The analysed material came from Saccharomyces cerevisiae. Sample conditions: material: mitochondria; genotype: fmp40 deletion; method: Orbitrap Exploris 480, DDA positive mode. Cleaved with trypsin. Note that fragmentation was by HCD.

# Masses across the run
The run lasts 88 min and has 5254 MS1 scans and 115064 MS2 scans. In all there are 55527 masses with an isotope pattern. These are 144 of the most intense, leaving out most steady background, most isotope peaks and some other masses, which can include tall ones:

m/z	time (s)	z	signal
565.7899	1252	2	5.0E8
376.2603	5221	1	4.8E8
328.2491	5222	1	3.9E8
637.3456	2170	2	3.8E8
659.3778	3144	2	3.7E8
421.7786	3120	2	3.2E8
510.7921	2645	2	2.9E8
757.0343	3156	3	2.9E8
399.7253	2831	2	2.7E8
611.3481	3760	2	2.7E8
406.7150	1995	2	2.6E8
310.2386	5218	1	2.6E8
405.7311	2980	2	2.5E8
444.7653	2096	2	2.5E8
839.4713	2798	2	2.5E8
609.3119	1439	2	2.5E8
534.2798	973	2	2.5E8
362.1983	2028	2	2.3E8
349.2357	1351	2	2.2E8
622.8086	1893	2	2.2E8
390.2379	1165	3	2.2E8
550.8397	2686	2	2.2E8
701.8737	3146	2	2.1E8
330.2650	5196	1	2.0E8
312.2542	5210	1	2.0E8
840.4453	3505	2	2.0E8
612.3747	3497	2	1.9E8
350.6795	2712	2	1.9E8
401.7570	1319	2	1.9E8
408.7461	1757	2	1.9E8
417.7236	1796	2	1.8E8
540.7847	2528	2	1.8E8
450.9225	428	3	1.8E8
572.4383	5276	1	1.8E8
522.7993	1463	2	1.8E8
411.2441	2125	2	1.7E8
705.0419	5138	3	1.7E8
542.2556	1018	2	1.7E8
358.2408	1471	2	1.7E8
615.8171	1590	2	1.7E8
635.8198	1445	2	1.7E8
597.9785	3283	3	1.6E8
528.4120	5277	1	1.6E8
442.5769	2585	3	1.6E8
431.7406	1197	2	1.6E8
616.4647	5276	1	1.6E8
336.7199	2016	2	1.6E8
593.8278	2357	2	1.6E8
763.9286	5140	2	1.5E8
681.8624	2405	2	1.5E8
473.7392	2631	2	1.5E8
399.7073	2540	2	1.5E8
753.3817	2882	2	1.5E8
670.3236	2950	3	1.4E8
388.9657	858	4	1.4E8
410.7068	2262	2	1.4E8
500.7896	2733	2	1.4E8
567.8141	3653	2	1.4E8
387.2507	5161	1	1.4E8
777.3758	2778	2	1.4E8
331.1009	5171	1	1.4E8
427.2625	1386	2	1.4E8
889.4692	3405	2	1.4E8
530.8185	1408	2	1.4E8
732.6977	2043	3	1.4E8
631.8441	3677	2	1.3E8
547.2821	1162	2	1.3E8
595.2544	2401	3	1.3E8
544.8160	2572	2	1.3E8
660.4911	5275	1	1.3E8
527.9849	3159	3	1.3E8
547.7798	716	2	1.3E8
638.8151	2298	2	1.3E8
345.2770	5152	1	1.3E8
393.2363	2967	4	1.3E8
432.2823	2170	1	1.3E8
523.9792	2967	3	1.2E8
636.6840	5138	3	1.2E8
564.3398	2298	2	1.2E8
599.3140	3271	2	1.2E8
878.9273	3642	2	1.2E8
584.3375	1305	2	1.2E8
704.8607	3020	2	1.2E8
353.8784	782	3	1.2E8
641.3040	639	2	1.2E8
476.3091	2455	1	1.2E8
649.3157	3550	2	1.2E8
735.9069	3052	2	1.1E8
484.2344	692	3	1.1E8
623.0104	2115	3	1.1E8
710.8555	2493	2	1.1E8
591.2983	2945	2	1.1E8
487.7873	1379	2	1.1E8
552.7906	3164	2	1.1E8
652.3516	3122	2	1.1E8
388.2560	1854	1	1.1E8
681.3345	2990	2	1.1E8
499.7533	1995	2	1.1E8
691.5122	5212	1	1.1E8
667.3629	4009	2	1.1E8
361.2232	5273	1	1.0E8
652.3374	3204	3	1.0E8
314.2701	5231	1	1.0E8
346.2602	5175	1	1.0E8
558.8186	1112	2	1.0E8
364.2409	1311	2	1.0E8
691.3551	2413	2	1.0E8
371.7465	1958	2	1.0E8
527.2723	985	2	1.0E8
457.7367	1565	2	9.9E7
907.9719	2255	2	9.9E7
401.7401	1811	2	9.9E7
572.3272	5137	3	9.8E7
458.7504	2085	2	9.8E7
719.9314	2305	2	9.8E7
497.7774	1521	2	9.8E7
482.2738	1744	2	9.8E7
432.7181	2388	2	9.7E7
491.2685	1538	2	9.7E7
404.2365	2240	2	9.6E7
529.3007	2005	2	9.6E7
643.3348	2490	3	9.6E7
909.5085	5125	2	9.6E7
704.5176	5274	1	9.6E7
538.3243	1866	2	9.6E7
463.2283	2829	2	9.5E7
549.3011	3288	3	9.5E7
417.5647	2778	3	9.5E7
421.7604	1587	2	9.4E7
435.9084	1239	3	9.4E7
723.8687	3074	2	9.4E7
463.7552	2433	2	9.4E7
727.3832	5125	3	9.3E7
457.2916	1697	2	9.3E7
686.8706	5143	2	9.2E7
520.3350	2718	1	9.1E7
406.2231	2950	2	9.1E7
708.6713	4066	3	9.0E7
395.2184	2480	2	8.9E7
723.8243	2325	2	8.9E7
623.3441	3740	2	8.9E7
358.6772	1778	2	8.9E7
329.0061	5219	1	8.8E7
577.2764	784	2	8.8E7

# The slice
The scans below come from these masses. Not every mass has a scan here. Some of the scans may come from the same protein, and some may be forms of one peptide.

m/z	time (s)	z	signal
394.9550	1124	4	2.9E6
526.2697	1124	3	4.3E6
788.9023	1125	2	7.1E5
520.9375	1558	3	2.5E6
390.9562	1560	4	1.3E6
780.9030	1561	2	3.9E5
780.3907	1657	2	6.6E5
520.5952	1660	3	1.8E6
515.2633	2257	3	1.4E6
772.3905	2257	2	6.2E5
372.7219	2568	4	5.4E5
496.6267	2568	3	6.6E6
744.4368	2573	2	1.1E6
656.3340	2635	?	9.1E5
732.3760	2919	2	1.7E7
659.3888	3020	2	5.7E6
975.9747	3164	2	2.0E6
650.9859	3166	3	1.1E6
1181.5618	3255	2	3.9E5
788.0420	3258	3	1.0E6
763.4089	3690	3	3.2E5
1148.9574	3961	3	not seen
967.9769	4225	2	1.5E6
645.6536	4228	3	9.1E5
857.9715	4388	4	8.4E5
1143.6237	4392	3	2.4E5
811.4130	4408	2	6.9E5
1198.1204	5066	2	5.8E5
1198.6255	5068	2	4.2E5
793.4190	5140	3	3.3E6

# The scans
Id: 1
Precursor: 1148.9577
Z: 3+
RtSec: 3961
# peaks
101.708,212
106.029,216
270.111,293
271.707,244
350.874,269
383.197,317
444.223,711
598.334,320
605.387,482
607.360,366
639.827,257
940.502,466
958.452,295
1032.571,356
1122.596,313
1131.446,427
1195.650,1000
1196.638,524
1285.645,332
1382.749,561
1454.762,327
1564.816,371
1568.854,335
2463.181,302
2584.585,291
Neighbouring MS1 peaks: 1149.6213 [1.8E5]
Fragment matches:
int. PGD 270.111
int. PGDI 383.197
y_4 444.223
y_12^2+ 598.334
b_5 605.387
b_8 940.502
b_10-H2O 1122.596
y_12 1195.650
y_24^2+ 1196.638
b_12 1382.749
y_15 1454.762
Possible sequences: {"ILQHISTM(ox)ISLEPGDIILTGTPAGVGELKPGDR": "tentative"}

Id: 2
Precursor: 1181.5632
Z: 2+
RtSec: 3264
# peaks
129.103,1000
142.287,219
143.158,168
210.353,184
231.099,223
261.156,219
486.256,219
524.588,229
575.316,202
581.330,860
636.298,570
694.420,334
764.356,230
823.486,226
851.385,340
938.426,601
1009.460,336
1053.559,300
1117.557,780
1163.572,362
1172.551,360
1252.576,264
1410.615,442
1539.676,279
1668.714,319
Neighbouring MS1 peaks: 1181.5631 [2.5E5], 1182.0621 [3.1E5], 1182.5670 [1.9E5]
Fragment matches:
y_1-H2O 129.103
y_2 261.156
int. KDIE 486.256
b_5 581.330
y_6 636.298
b_6 694.420
y_7 764.356
y_8 851.385
y_9 938.426
y_10 1009.460
precursor-H2O^2+ 1172.551
y_14 1410.615
y_15 1539.676
y_16 1668.714
Possible sequences: {"(pyro)-QLIKDIEEGTNEASSQSSSNNK": "fairly confident"}

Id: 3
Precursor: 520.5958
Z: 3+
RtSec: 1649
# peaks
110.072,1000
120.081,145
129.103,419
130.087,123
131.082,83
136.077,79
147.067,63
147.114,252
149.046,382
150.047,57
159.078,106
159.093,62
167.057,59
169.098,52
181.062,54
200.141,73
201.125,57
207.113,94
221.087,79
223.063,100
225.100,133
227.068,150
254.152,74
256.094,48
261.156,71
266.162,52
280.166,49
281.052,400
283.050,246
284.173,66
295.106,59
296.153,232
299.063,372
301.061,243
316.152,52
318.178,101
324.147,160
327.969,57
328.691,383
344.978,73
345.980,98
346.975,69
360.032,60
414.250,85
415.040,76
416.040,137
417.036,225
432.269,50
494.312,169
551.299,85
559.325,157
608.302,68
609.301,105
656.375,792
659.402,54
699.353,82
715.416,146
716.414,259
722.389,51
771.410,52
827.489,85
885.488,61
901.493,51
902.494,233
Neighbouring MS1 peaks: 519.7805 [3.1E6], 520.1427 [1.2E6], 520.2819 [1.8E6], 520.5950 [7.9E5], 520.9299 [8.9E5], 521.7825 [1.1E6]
Fragment matches:
Imm-H 110.072
y_1-H2O 129.103
y_1-NH3 130.087
y_1 147.114
b_2 227.068
a_3 256.094
y_2-H2O 266.162
y_2 284.173
y_4 494.312
y_9-NH3^2+ 551.299
y_7-CH4SO 827.489
Possible sequences: {"(pyro)-QDGGTNLM(ox)LHPLHK": "fairly confident"}

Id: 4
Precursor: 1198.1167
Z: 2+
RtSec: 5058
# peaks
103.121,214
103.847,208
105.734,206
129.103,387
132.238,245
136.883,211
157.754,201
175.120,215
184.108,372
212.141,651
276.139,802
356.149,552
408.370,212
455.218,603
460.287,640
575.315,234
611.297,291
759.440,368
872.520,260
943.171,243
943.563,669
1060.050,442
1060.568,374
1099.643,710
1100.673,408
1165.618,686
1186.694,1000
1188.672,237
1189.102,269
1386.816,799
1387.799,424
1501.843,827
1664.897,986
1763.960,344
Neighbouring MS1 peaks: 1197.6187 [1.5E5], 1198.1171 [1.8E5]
Fragment matches:
y_1 175.120
b_2-CH4SO 212.141
b_2 276.139
int. PEE 356.149
int. PEEV 455.218
y_4 460.287
y_5 575.315
y_7 759.440
y_8 872.520
y_9 943.563
y_20^2+ 1060.050
y_11 1099.643
precursor-CH4SO^2+ 1165.618
y_12 1186.694
precursor-NH3^2+ 1189.102
y_14 1386.816
y_15 1501.843
y_16 1664.897
y_17 1763.960
Possible sequences: {"M(ox)KPEEVYDSISGVALALDLTAR picked at isotope +1": "confident"}

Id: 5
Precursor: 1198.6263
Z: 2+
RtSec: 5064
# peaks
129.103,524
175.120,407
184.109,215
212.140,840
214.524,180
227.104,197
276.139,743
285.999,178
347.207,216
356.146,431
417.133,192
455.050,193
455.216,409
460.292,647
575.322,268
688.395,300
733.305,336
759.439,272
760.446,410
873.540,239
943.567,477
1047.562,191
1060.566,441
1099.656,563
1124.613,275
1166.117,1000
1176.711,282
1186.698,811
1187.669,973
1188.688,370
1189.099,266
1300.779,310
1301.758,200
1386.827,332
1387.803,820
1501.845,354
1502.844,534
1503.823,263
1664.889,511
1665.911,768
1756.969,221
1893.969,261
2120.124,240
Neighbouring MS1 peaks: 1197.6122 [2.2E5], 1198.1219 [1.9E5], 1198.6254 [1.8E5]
Fragment matches:
y_1 175.120
b_2-CH4SO 212.140
b_2 276.139
y_3 347.207
int. PEE 356.146
int. PEEV 455.216
y_4 460.292
y_5 575.322
y_6 688.395
int. PEEVYD 733.305
y_7 759.439
y_7 isotope 760.446
y_9 943.567
y_11 1099.656
y_12 1186.698
precursor-NH3^2+ 1189.099
y_14 1386.827
y_15 1501.845
y_15 isotope 1502.844
y_16 1664.889
Possible sequences: {"M(ox)KPEEVYDSISGVALALDLTAR picked at isotope +2": "confident"}

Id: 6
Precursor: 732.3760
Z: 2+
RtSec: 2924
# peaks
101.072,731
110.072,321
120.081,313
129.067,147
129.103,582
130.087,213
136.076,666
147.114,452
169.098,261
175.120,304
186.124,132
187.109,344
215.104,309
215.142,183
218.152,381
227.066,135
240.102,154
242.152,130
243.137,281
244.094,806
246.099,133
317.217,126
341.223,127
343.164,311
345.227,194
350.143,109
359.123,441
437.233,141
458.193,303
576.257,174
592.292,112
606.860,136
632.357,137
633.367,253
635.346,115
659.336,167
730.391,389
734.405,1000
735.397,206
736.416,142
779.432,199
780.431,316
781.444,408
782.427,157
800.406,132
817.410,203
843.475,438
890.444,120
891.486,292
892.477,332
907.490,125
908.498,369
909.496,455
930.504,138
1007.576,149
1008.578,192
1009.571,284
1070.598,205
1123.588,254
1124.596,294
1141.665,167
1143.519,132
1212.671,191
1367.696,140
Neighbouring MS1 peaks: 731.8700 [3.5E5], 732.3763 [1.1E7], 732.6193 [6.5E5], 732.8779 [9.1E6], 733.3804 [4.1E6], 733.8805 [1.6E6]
Fragment matches:
Imm-Q 101.072
Imm-F 120.081
y_1-H2O 129.103
y_1-NH3 130.087
y_1 147.114
a_2 187.109
b_2 215.104
y_2 218.152
y_3 317.217
b_3 343.164
b_4 458.193
y_6 632.357
y_7 779.432
y_8 907.490
Possible sequences: {"VDQDVQFSDLVAK": "confident"}

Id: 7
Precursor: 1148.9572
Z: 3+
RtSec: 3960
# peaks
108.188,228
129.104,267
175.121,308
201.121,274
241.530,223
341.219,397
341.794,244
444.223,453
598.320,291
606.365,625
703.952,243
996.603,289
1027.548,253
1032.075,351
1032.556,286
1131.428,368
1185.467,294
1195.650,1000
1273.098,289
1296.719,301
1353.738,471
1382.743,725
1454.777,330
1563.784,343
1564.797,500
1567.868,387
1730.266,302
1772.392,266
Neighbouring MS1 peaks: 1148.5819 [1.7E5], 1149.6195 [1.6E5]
Fragment matches:
y_1 175.121
y_4 444.223
y_12^2+ 598.320
y_10 1027.548
y_21^2+ 1032.075
y_12 1195.650
y_13 1296.719
y_14 1353.738
b_12 1382.743
y_15 1454.777
y_16 1567.868
Possible sequences: {"ILQHISTM(ox)ISLEPGDIILTGTPAGVGELKPGDR": "fairly confident"}

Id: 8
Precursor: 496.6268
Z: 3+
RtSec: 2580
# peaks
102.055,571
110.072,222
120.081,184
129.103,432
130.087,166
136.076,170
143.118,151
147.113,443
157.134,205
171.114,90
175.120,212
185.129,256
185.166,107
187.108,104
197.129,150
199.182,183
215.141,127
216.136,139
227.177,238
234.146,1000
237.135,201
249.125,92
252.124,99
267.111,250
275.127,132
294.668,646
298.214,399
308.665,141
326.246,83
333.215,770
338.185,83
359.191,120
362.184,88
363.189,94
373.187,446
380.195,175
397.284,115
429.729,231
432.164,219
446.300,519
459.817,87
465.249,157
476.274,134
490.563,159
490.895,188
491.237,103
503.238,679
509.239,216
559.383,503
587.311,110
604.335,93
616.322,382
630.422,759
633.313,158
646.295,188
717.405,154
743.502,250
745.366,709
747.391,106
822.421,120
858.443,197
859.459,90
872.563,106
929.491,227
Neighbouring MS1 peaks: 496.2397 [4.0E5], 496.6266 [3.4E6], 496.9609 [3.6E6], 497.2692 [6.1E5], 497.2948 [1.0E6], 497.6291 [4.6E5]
Fragment matches:
Imm-E 102.055
Imm-H 110.072
y_1-H2O 129.103
y_1-NH3 130.087
y_1 147.113
int. LA-CO 157.134
int. LA 185.129
int. VS 187.108
int. LI-CO 199.182
y_4-NH3^2+ 215.141
y_2-H2O 216.136
int. LI 227.177
y_2 234.146
b_2 237.135
b_4^2+ 252.124
int. HE 267.111
int. HH 275.127
int. LAL 298.214
b_5^2+ 308.665
int. LIV 326.246
y_3 333.215
int. HEI-H2O 362.184
b_6^2+ 373.187
int. HEI 380.195
int. ALIV 397.284
b_7^2+ 429.729
y_4 446.300
b_8^2+ 465.249
b_4 503.238
int. HEIE 509.239
y_5 559.383
b_5 616.322
y_6 630.422
y_7 743.502
b_6 745.366
b_7 858.443
b_8 929.491
Possible sequences: {"VHHEIELALIVSK": "confident"}

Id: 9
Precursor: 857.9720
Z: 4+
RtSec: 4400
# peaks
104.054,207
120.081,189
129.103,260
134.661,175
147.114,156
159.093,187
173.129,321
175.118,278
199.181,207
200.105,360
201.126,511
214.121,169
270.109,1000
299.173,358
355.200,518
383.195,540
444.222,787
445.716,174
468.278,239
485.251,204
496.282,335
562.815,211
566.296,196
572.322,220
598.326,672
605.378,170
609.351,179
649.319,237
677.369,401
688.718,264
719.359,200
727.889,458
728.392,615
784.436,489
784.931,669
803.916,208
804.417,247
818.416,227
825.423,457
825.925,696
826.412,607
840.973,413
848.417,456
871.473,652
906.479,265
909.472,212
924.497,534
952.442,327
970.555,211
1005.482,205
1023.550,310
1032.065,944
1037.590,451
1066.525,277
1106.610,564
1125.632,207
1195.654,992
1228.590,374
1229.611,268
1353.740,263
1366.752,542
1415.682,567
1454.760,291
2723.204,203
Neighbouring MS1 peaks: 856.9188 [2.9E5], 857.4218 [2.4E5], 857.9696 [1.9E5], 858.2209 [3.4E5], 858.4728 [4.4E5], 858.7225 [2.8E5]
Relative to scan 7, this peptide measures about 15.99 Da lighter. The peaks in common include scan 7's y_1, y_4, y_12, y_12^2+, y_14, y_15 and y_21^2+. Shifted by that mass: scan 7's b_12 to 1366.752.
Fragment matches:
Imm-M 104.054
int. IS-CO 173.129
y_1 175.118
a_2 199.181
int. IS 201.126
int. GVG 214.121
int. PGD 270.109
int. PGDI 383.195
y_4 444.222
int. PGDII 496.282
b_10^2+ 562.815
y_5 572.322
y_12^2+ 598.326
b_5 605.378
y_14^2+ 677.369
y_15-NH3^2+ 719.359
y_15^2+ 727.889
y_15^2+ isotope 728.392
y_16^2+ 784.436
y_16^2+ isotope 784.931
b_15^2+ 818.416
y_17^2+ 840.973
y_8 871.473
b_8-H2O 906.479
b_8 924.497
y_9 970.555
y_21-NH3^2+ 1023.550
y_21^2+ 1032.065
b_9 1037.590
b_10-H2O 1106.610
y_12 1195.654
y_14 1353.740
b_12 1366.752
y_15 1454.760
Possible sequences: {"ILQHISTMISLEPGDIILTGTPAGVGELKPGDR": "fairly confident"}

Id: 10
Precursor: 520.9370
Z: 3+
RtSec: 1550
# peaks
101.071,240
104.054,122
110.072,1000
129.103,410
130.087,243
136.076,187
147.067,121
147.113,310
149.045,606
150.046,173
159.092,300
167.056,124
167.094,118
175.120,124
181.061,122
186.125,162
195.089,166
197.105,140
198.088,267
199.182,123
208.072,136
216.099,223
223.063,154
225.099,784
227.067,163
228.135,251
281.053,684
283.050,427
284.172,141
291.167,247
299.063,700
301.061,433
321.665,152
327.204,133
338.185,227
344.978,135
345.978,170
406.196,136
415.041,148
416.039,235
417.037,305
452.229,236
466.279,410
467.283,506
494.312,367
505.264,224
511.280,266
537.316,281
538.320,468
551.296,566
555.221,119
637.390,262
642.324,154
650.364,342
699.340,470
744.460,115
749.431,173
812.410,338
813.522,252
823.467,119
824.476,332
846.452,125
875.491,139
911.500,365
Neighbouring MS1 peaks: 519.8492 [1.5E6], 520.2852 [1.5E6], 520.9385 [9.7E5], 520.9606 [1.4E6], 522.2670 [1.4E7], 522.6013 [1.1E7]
Relative to scan 3, the neutral mass is about 1.02 Da heavier. Shared peaks include scan 3's y_1, y_2 and y_4.
Fragment matches:
a_1 101.071
Imm-M 104.054
Imm-H 110.072
y_1-H2O 129.103
y_1-NH3 130.087
y_1 147.113
a_2 216.099
b_2-NH3 227.067
y_2 284.172
y_4 494.312
b_6-H2O 555.221
y_12-H2O^2+ 650.364
b_13-NH3^2+ 699.340
y_6 744.460
y_7 875.491
Possible sequences: {"QDGGTNLMLHPLHK": "fairly confident"}

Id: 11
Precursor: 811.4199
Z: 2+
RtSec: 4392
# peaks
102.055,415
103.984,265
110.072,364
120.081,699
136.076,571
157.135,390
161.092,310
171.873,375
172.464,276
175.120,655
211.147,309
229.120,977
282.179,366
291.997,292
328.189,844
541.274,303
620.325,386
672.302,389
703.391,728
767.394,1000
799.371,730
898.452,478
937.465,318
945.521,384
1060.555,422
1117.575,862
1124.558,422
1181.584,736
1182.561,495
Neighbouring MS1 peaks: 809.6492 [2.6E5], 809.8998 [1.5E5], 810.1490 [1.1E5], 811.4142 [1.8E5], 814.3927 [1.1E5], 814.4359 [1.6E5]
Fragment matches:
Imm-E 102.055
Imm-F 120.081
y_1 175.120
b_2 229.120
b_3 328.189
y_5 620.325
y_6-CH4SO 703.391
y_6 767.394
y_8-CH4SO 945.521
y_9-CH4SO 1060.555
y_10-CH4SO 1117.575
y_9 1124.558
y_10 1181.584
Possible sequences: {"LDVLGDEIFINAM(ox)R": "confident"}

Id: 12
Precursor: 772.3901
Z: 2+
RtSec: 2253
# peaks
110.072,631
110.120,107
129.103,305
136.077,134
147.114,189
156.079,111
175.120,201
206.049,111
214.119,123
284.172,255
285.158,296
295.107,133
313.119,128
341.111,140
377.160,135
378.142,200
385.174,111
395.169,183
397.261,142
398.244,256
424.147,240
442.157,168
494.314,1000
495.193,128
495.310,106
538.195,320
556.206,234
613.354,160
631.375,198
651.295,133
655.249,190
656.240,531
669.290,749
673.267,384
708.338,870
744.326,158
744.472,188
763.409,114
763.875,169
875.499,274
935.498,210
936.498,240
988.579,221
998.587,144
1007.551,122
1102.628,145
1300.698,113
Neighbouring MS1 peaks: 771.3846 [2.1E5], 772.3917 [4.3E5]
Against scan 3, this peptide measures about 16.00 Da lighter. Recurring here: scan 3's y_1, y_2 and y_4.
Fragment matches:
Imm-H 110.072
y_1-H2O 129.103
y_1 147.114
y_2 284.172
a_4 313.119
b_4 341.111
y_3 397.261
b_5-H2O 424.147
b_5 442.157
y_4 494.314
b_6-H2O 538.195
b_6 556.206
y_5 631.375
b_7 669.290
precursor-NH3^2+ 763.875
y_7 875.499
y_8 988.579
y_9 1102.628
y_12-NH3 1300.698
Possible sequences: {"(pyro)-QDGGTNLMLHPLHK": "confident"}

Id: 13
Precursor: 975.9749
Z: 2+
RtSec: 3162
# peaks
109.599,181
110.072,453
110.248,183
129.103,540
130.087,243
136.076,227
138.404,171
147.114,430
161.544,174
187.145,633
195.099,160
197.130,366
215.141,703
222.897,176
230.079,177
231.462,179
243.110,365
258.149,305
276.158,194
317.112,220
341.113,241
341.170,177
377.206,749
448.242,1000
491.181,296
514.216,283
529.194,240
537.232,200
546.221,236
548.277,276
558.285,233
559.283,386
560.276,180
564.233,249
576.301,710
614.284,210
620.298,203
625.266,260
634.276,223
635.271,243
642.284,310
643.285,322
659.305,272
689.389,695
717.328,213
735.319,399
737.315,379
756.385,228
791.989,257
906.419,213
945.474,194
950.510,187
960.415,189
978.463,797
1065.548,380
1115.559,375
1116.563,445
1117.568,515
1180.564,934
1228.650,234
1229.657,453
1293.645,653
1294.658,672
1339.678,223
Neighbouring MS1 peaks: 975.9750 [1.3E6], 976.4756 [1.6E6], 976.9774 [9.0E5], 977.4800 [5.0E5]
Fragment matches:
y_1-H2O 129.103
y_1-NH3 130.087
y_1 147.114
a_2 187.145
b_2-H2O 197.130
b_2 215.141
y_2-H2O 258.149
y_2 276.158
int. SDN 317.112
y_3 377.206
y_4 448.242
int. LDDM(ox) 491.181
b_5-NH3 514.216
y_5 576.301
b_6-NH3 642.284
b_6 659.305
y_6 689.389
y_11-CH4SO 1228.650
Possible sequences: {"ITSDNQLDDM(ox)ILQATEK": "confident"}

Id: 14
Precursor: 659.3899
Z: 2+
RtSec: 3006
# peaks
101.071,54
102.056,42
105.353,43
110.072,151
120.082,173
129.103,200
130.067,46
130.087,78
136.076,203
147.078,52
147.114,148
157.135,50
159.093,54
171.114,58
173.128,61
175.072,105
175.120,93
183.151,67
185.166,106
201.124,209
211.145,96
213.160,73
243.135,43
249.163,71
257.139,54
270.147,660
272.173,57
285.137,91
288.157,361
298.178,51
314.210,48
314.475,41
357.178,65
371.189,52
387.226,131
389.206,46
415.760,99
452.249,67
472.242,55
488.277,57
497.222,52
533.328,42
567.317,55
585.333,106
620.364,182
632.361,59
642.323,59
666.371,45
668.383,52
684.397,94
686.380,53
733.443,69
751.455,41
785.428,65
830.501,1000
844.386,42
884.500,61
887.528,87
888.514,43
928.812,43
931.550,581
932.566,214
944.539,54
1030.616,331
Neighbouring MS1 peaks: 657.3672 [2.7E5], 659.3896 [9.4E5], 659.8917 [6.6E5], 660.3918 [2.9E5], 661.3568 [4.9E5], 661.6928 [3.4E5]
Fragment matches:
y_1-H2O 129.103
y_1-NH3 130.087
a_2 147.078
y_1 147.114
int. SI-CO 173.128
b_2 175.072
int. PL-CO 183.151
int. IV-CO 185.166
int. SI 201.124
int. PL 211.145
int. IV 213.160
b_3-H2O 270.147
b_3 288.157
int. VTP 298.178
int. IVT 314.210
b_4 387.226
y_8^2+ 415.760
int. PLSSS 472.242
b_5 488.277
y_5 533.328
b_6-H2O 567.317
b_6 585.333
y_6 620.364
y_7 733.443
b_8 785.428
y_8 830.501
y_9 931.550
y_10 1030.616
Possible sequences: {"SSIVTPLSSSLVK": "confident"}

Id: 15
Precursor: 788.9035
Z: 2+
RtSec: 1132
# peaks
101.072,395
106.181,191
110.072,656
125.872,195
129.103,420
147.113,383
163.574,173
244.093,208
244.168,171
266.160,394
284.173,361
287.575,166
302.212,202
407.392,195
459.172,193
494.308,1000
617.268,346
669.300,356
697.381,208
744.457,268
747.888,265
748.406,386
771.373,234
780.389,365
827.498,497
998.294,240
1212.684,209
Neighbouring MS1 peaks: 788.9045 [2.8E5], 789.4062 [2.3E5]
Compared with scan 10, the neutral mass is about 16.00 Da heavier. Recurring here: scan 10's y_1, y_2, y_4 and y_6.
Fragment matches:
a_1 101.072
Imm-H 110.072
y_1-H2O 129.103
y_1 147.113
b_2 244.093
y_2-H2O 266.160
y_2 284.173
y_4 494.308
y_6 744.457
precursor-NH3^2+ 780.389
y_11-CH4SO 1212.684
Possible sequences: {"QDGGTNLM(ox)LHPLHK": "fairly confident"}

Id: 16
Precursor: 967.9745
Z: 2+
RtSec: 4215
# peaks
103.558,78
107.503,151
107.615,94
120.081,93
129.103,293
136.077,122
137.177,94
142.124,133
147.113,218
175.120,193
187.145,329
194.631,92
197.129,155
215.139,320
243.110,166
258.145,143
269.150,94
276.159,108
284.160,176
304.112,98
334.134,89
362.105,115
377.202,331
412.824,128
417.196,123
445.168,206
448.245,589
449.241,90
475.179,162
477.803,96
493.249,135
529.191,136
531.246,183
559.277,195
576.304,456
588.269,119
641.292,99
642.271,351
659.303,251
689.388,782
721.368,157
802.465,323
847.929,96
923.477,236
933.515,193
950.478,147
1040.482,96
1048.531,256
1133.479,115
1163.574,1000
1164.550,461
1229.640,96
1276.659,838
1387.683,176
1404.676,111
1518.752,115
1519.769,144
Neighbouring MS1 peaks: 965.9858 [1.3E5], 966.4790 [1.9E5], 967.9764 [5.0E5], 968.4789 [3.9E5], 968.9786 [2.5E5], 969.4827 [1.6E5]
Against scan 13, the neutral mass is about 16.00 Da lighter. Shared peaks include scan 13's b_2, b_6, y_1, y_2, y_3, y_4, y_5 and y_6.
Fragment matches:
y_1-H2O 129.103
y_1 147.113
a_2 187.145
b_2-H2O 197.129
b_2 215.139
int. NQ 243.110
y_2-H2O 258.145
y_2 276.159
b_3-H2O 284.160
int. DDM 362.105
y_3 377.202
b_4 417.196
int. SDNQ 445.168
y_4 448.245
b_5 531.246
y_5-NH3 559.277
y_5 576.304
b_6-H2O 641.292
b_6-NH3 642.271
b_6 659.303
y_6 689.388
y_7 802.465
y_8 933.515
y_9 1048.531
b_10 1133.479
y_10 1163.574
y_11 1276.659
y_12-NH3 1387.683
y_13 1518.752
Possible sequences: {"ITSDNQLDDMILQATEK": "confident"}

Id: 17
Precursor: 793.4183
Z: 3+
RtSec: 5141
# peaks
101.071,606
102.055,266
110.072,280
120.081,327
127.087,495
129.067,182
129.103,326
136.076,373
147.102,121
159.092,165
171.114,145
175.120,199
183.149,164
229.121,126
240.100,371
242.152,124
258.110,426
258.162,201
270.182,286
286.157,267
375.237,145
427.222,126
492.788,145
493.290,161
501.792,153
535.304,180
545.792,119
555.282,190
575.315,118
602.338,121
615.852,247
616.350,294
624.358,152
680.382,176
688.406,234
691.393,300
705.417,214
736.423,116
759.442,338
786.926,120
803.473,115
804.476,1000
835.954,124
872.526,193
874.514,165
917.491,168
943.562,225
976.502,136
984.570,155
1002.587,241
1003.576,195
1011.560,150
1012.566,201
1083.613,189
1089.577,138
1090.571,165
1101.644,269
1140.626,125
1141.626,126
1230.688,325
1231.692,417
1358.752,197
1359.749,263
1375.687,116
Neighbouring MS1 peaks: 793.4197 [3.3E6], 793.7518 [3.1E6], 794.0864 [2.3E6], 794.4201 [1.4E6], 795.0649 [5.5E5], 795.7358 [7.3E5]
Fragment matches:
Imm-E 102.055
Imm-Y 136.076
y_1 175.120
y_5 575.315
y_6 688.406
y_7 759.442
y_8 872.526
y_9 943.562
Possible sequences: {"MKPEEVYDSISGVALALDLTAR": "fairly confident"}

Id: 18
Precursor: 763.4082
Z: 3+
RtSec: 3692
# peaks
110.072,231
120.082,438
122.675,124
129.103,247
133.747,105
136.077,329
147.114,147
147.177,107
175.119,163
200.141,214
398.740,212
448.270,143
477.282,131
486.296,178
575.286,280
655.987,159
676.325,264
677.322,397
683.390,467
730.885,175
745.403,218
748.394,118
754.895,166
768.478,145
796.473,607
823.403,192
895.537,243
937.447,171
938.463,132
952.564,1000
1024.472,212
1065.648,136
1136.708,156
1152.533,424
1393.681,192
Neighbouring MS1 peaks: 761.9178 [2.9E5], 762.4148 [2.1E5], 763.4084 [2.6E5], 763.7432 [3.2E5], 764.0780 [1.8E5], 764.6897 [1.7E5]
Fragment matches:
Imm-F 120.082
y_1-H2O 129.103
y_1 147.114
b_7^2+ 398.740
b_8^2+ 448.270
y_5 575.286
y_6 676.325
b_6 683.390
a_7 768.478
b_7 796.473
y_7 823.403
b_8 895.537
y_8 937.447
b_9 952.564
y_9 1024.472
b_10 1065.648
b_11 1136.708
y_11 1152.533
y_14 1393.681
Possible sequences: {"RAELVNLVGLAGASNFTGDQQK": "confident"}

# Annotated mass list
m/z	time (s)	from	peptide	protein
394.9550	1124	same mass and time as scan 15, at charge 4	QDGGTNLM(ox)LHPLHK	FMP41
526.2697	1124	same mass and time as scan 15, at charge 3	QDGGTNLM(ox)LHPLHK	FMP41
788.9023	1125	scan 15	QDGGTNLM(ox)LHPLHK	FMP41
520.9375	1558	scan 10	QDGGTNLMLHPLHK	FMP41
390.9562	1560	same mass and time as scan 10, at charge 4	QDGGTNLMLHPLHK	FMP41
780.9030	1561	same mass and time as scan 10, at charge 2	QDGGTNLMLHPLHK	FMP41
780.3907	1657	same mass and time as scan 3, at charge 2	(pyro)-QDGGTNLM(ox)LHPLHK	FMP41
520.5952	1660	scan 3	(pyro)-QDGGTNLM(ox)LHPLHK	FMP41
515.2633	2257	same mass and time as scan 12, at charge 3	(pyro)-QDGGTNLMLHPLHK	FMP41
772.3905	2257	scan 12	(pyro)-QDGGTNLMLHPLHK	FMP41
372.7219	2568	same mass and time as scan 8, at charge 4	VHHEIELALIVSK	FMP41
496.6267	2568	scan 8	VHHEIELALIVSK	FMP41
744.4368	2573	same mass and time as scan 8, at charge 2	VHHEIELALIVSK	FMP41
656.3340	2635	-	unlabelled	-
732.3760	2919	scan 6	VDQDVQFSDLVAK	MRPL13
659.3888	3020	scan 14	SSIVTPLSSSLVK	FMP41
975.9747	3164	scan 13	ITSDNQLDDM(ox)ILQATEK	MRPL13
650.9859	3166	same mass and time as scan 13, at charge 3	ITSDNQLDDM(ox)ILQATEK	MRPL13
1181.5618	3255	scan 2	(pyro)-QLIKDIEEGTNEASSQSSSNNK	MRPL13
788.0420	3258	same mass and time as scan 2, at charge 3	(pyro)-QLIKDIEEGTNEASSQSSSNNK	MRPL13
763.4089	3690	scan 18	RAELVNLVGLAGASNFTGDQQK	FBP1
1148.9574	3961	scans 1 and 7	ILQHISTM(ox)ISLEPGDIILTGTPAGVGELKPGDR	FMP41
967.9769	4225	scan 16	ITSDNQLDDMILQATEK	MRPL13
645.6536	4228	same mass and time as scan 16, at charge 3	ITSDNQLDDMILQATEK	MRPL13
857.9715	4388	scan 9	ILQHISTMISLEPGDIILTGTPAGVGELKPGDR	FMP41
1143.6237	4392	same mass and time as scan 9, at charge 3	ILQHISTMISLEPGDIILTGTPAGVGELKPGDR	FMP41
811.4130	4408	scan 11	LDVLGDEIFINAM(ox)R	FBP1
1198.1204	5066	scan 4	M(ox)KPEEVYDSISGVALALDLTAR picked at isotope +1	FMP41
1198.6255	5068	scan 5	M(ox)KPEEVYDSISGVALALDLTAR picked at isotope +2	FMP41
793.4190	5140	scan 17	MKPEEVYDSISGVALALDLTAR	FMP41

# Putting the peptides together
- Scans 2, 6, 13 and 16: 3 peptides of Large ribosomal subunit protein mL50 (MRPL13, Q02204). These scans cover residues 60-81, 123-139 and 144-156 of its 264 residues.
- Scans 3, 4, 5, 7, 8, 9, 10, 12, 14, 15 and 17: 5 peptides of Oxaloacetate tautomerase FMP41, mitochondrial (FMP41, P53889). These scans cover residues 42-54, 84-96, 104-125 and 182-228 of its 259 residues. Scan 1 may belong here too.
- Scans 11 and 18: 2 peptides of Fructose-1,6-bisphosphatase (FBP1, P09201). These scans cover residues 61-82 and 84-97 of its 348 residues.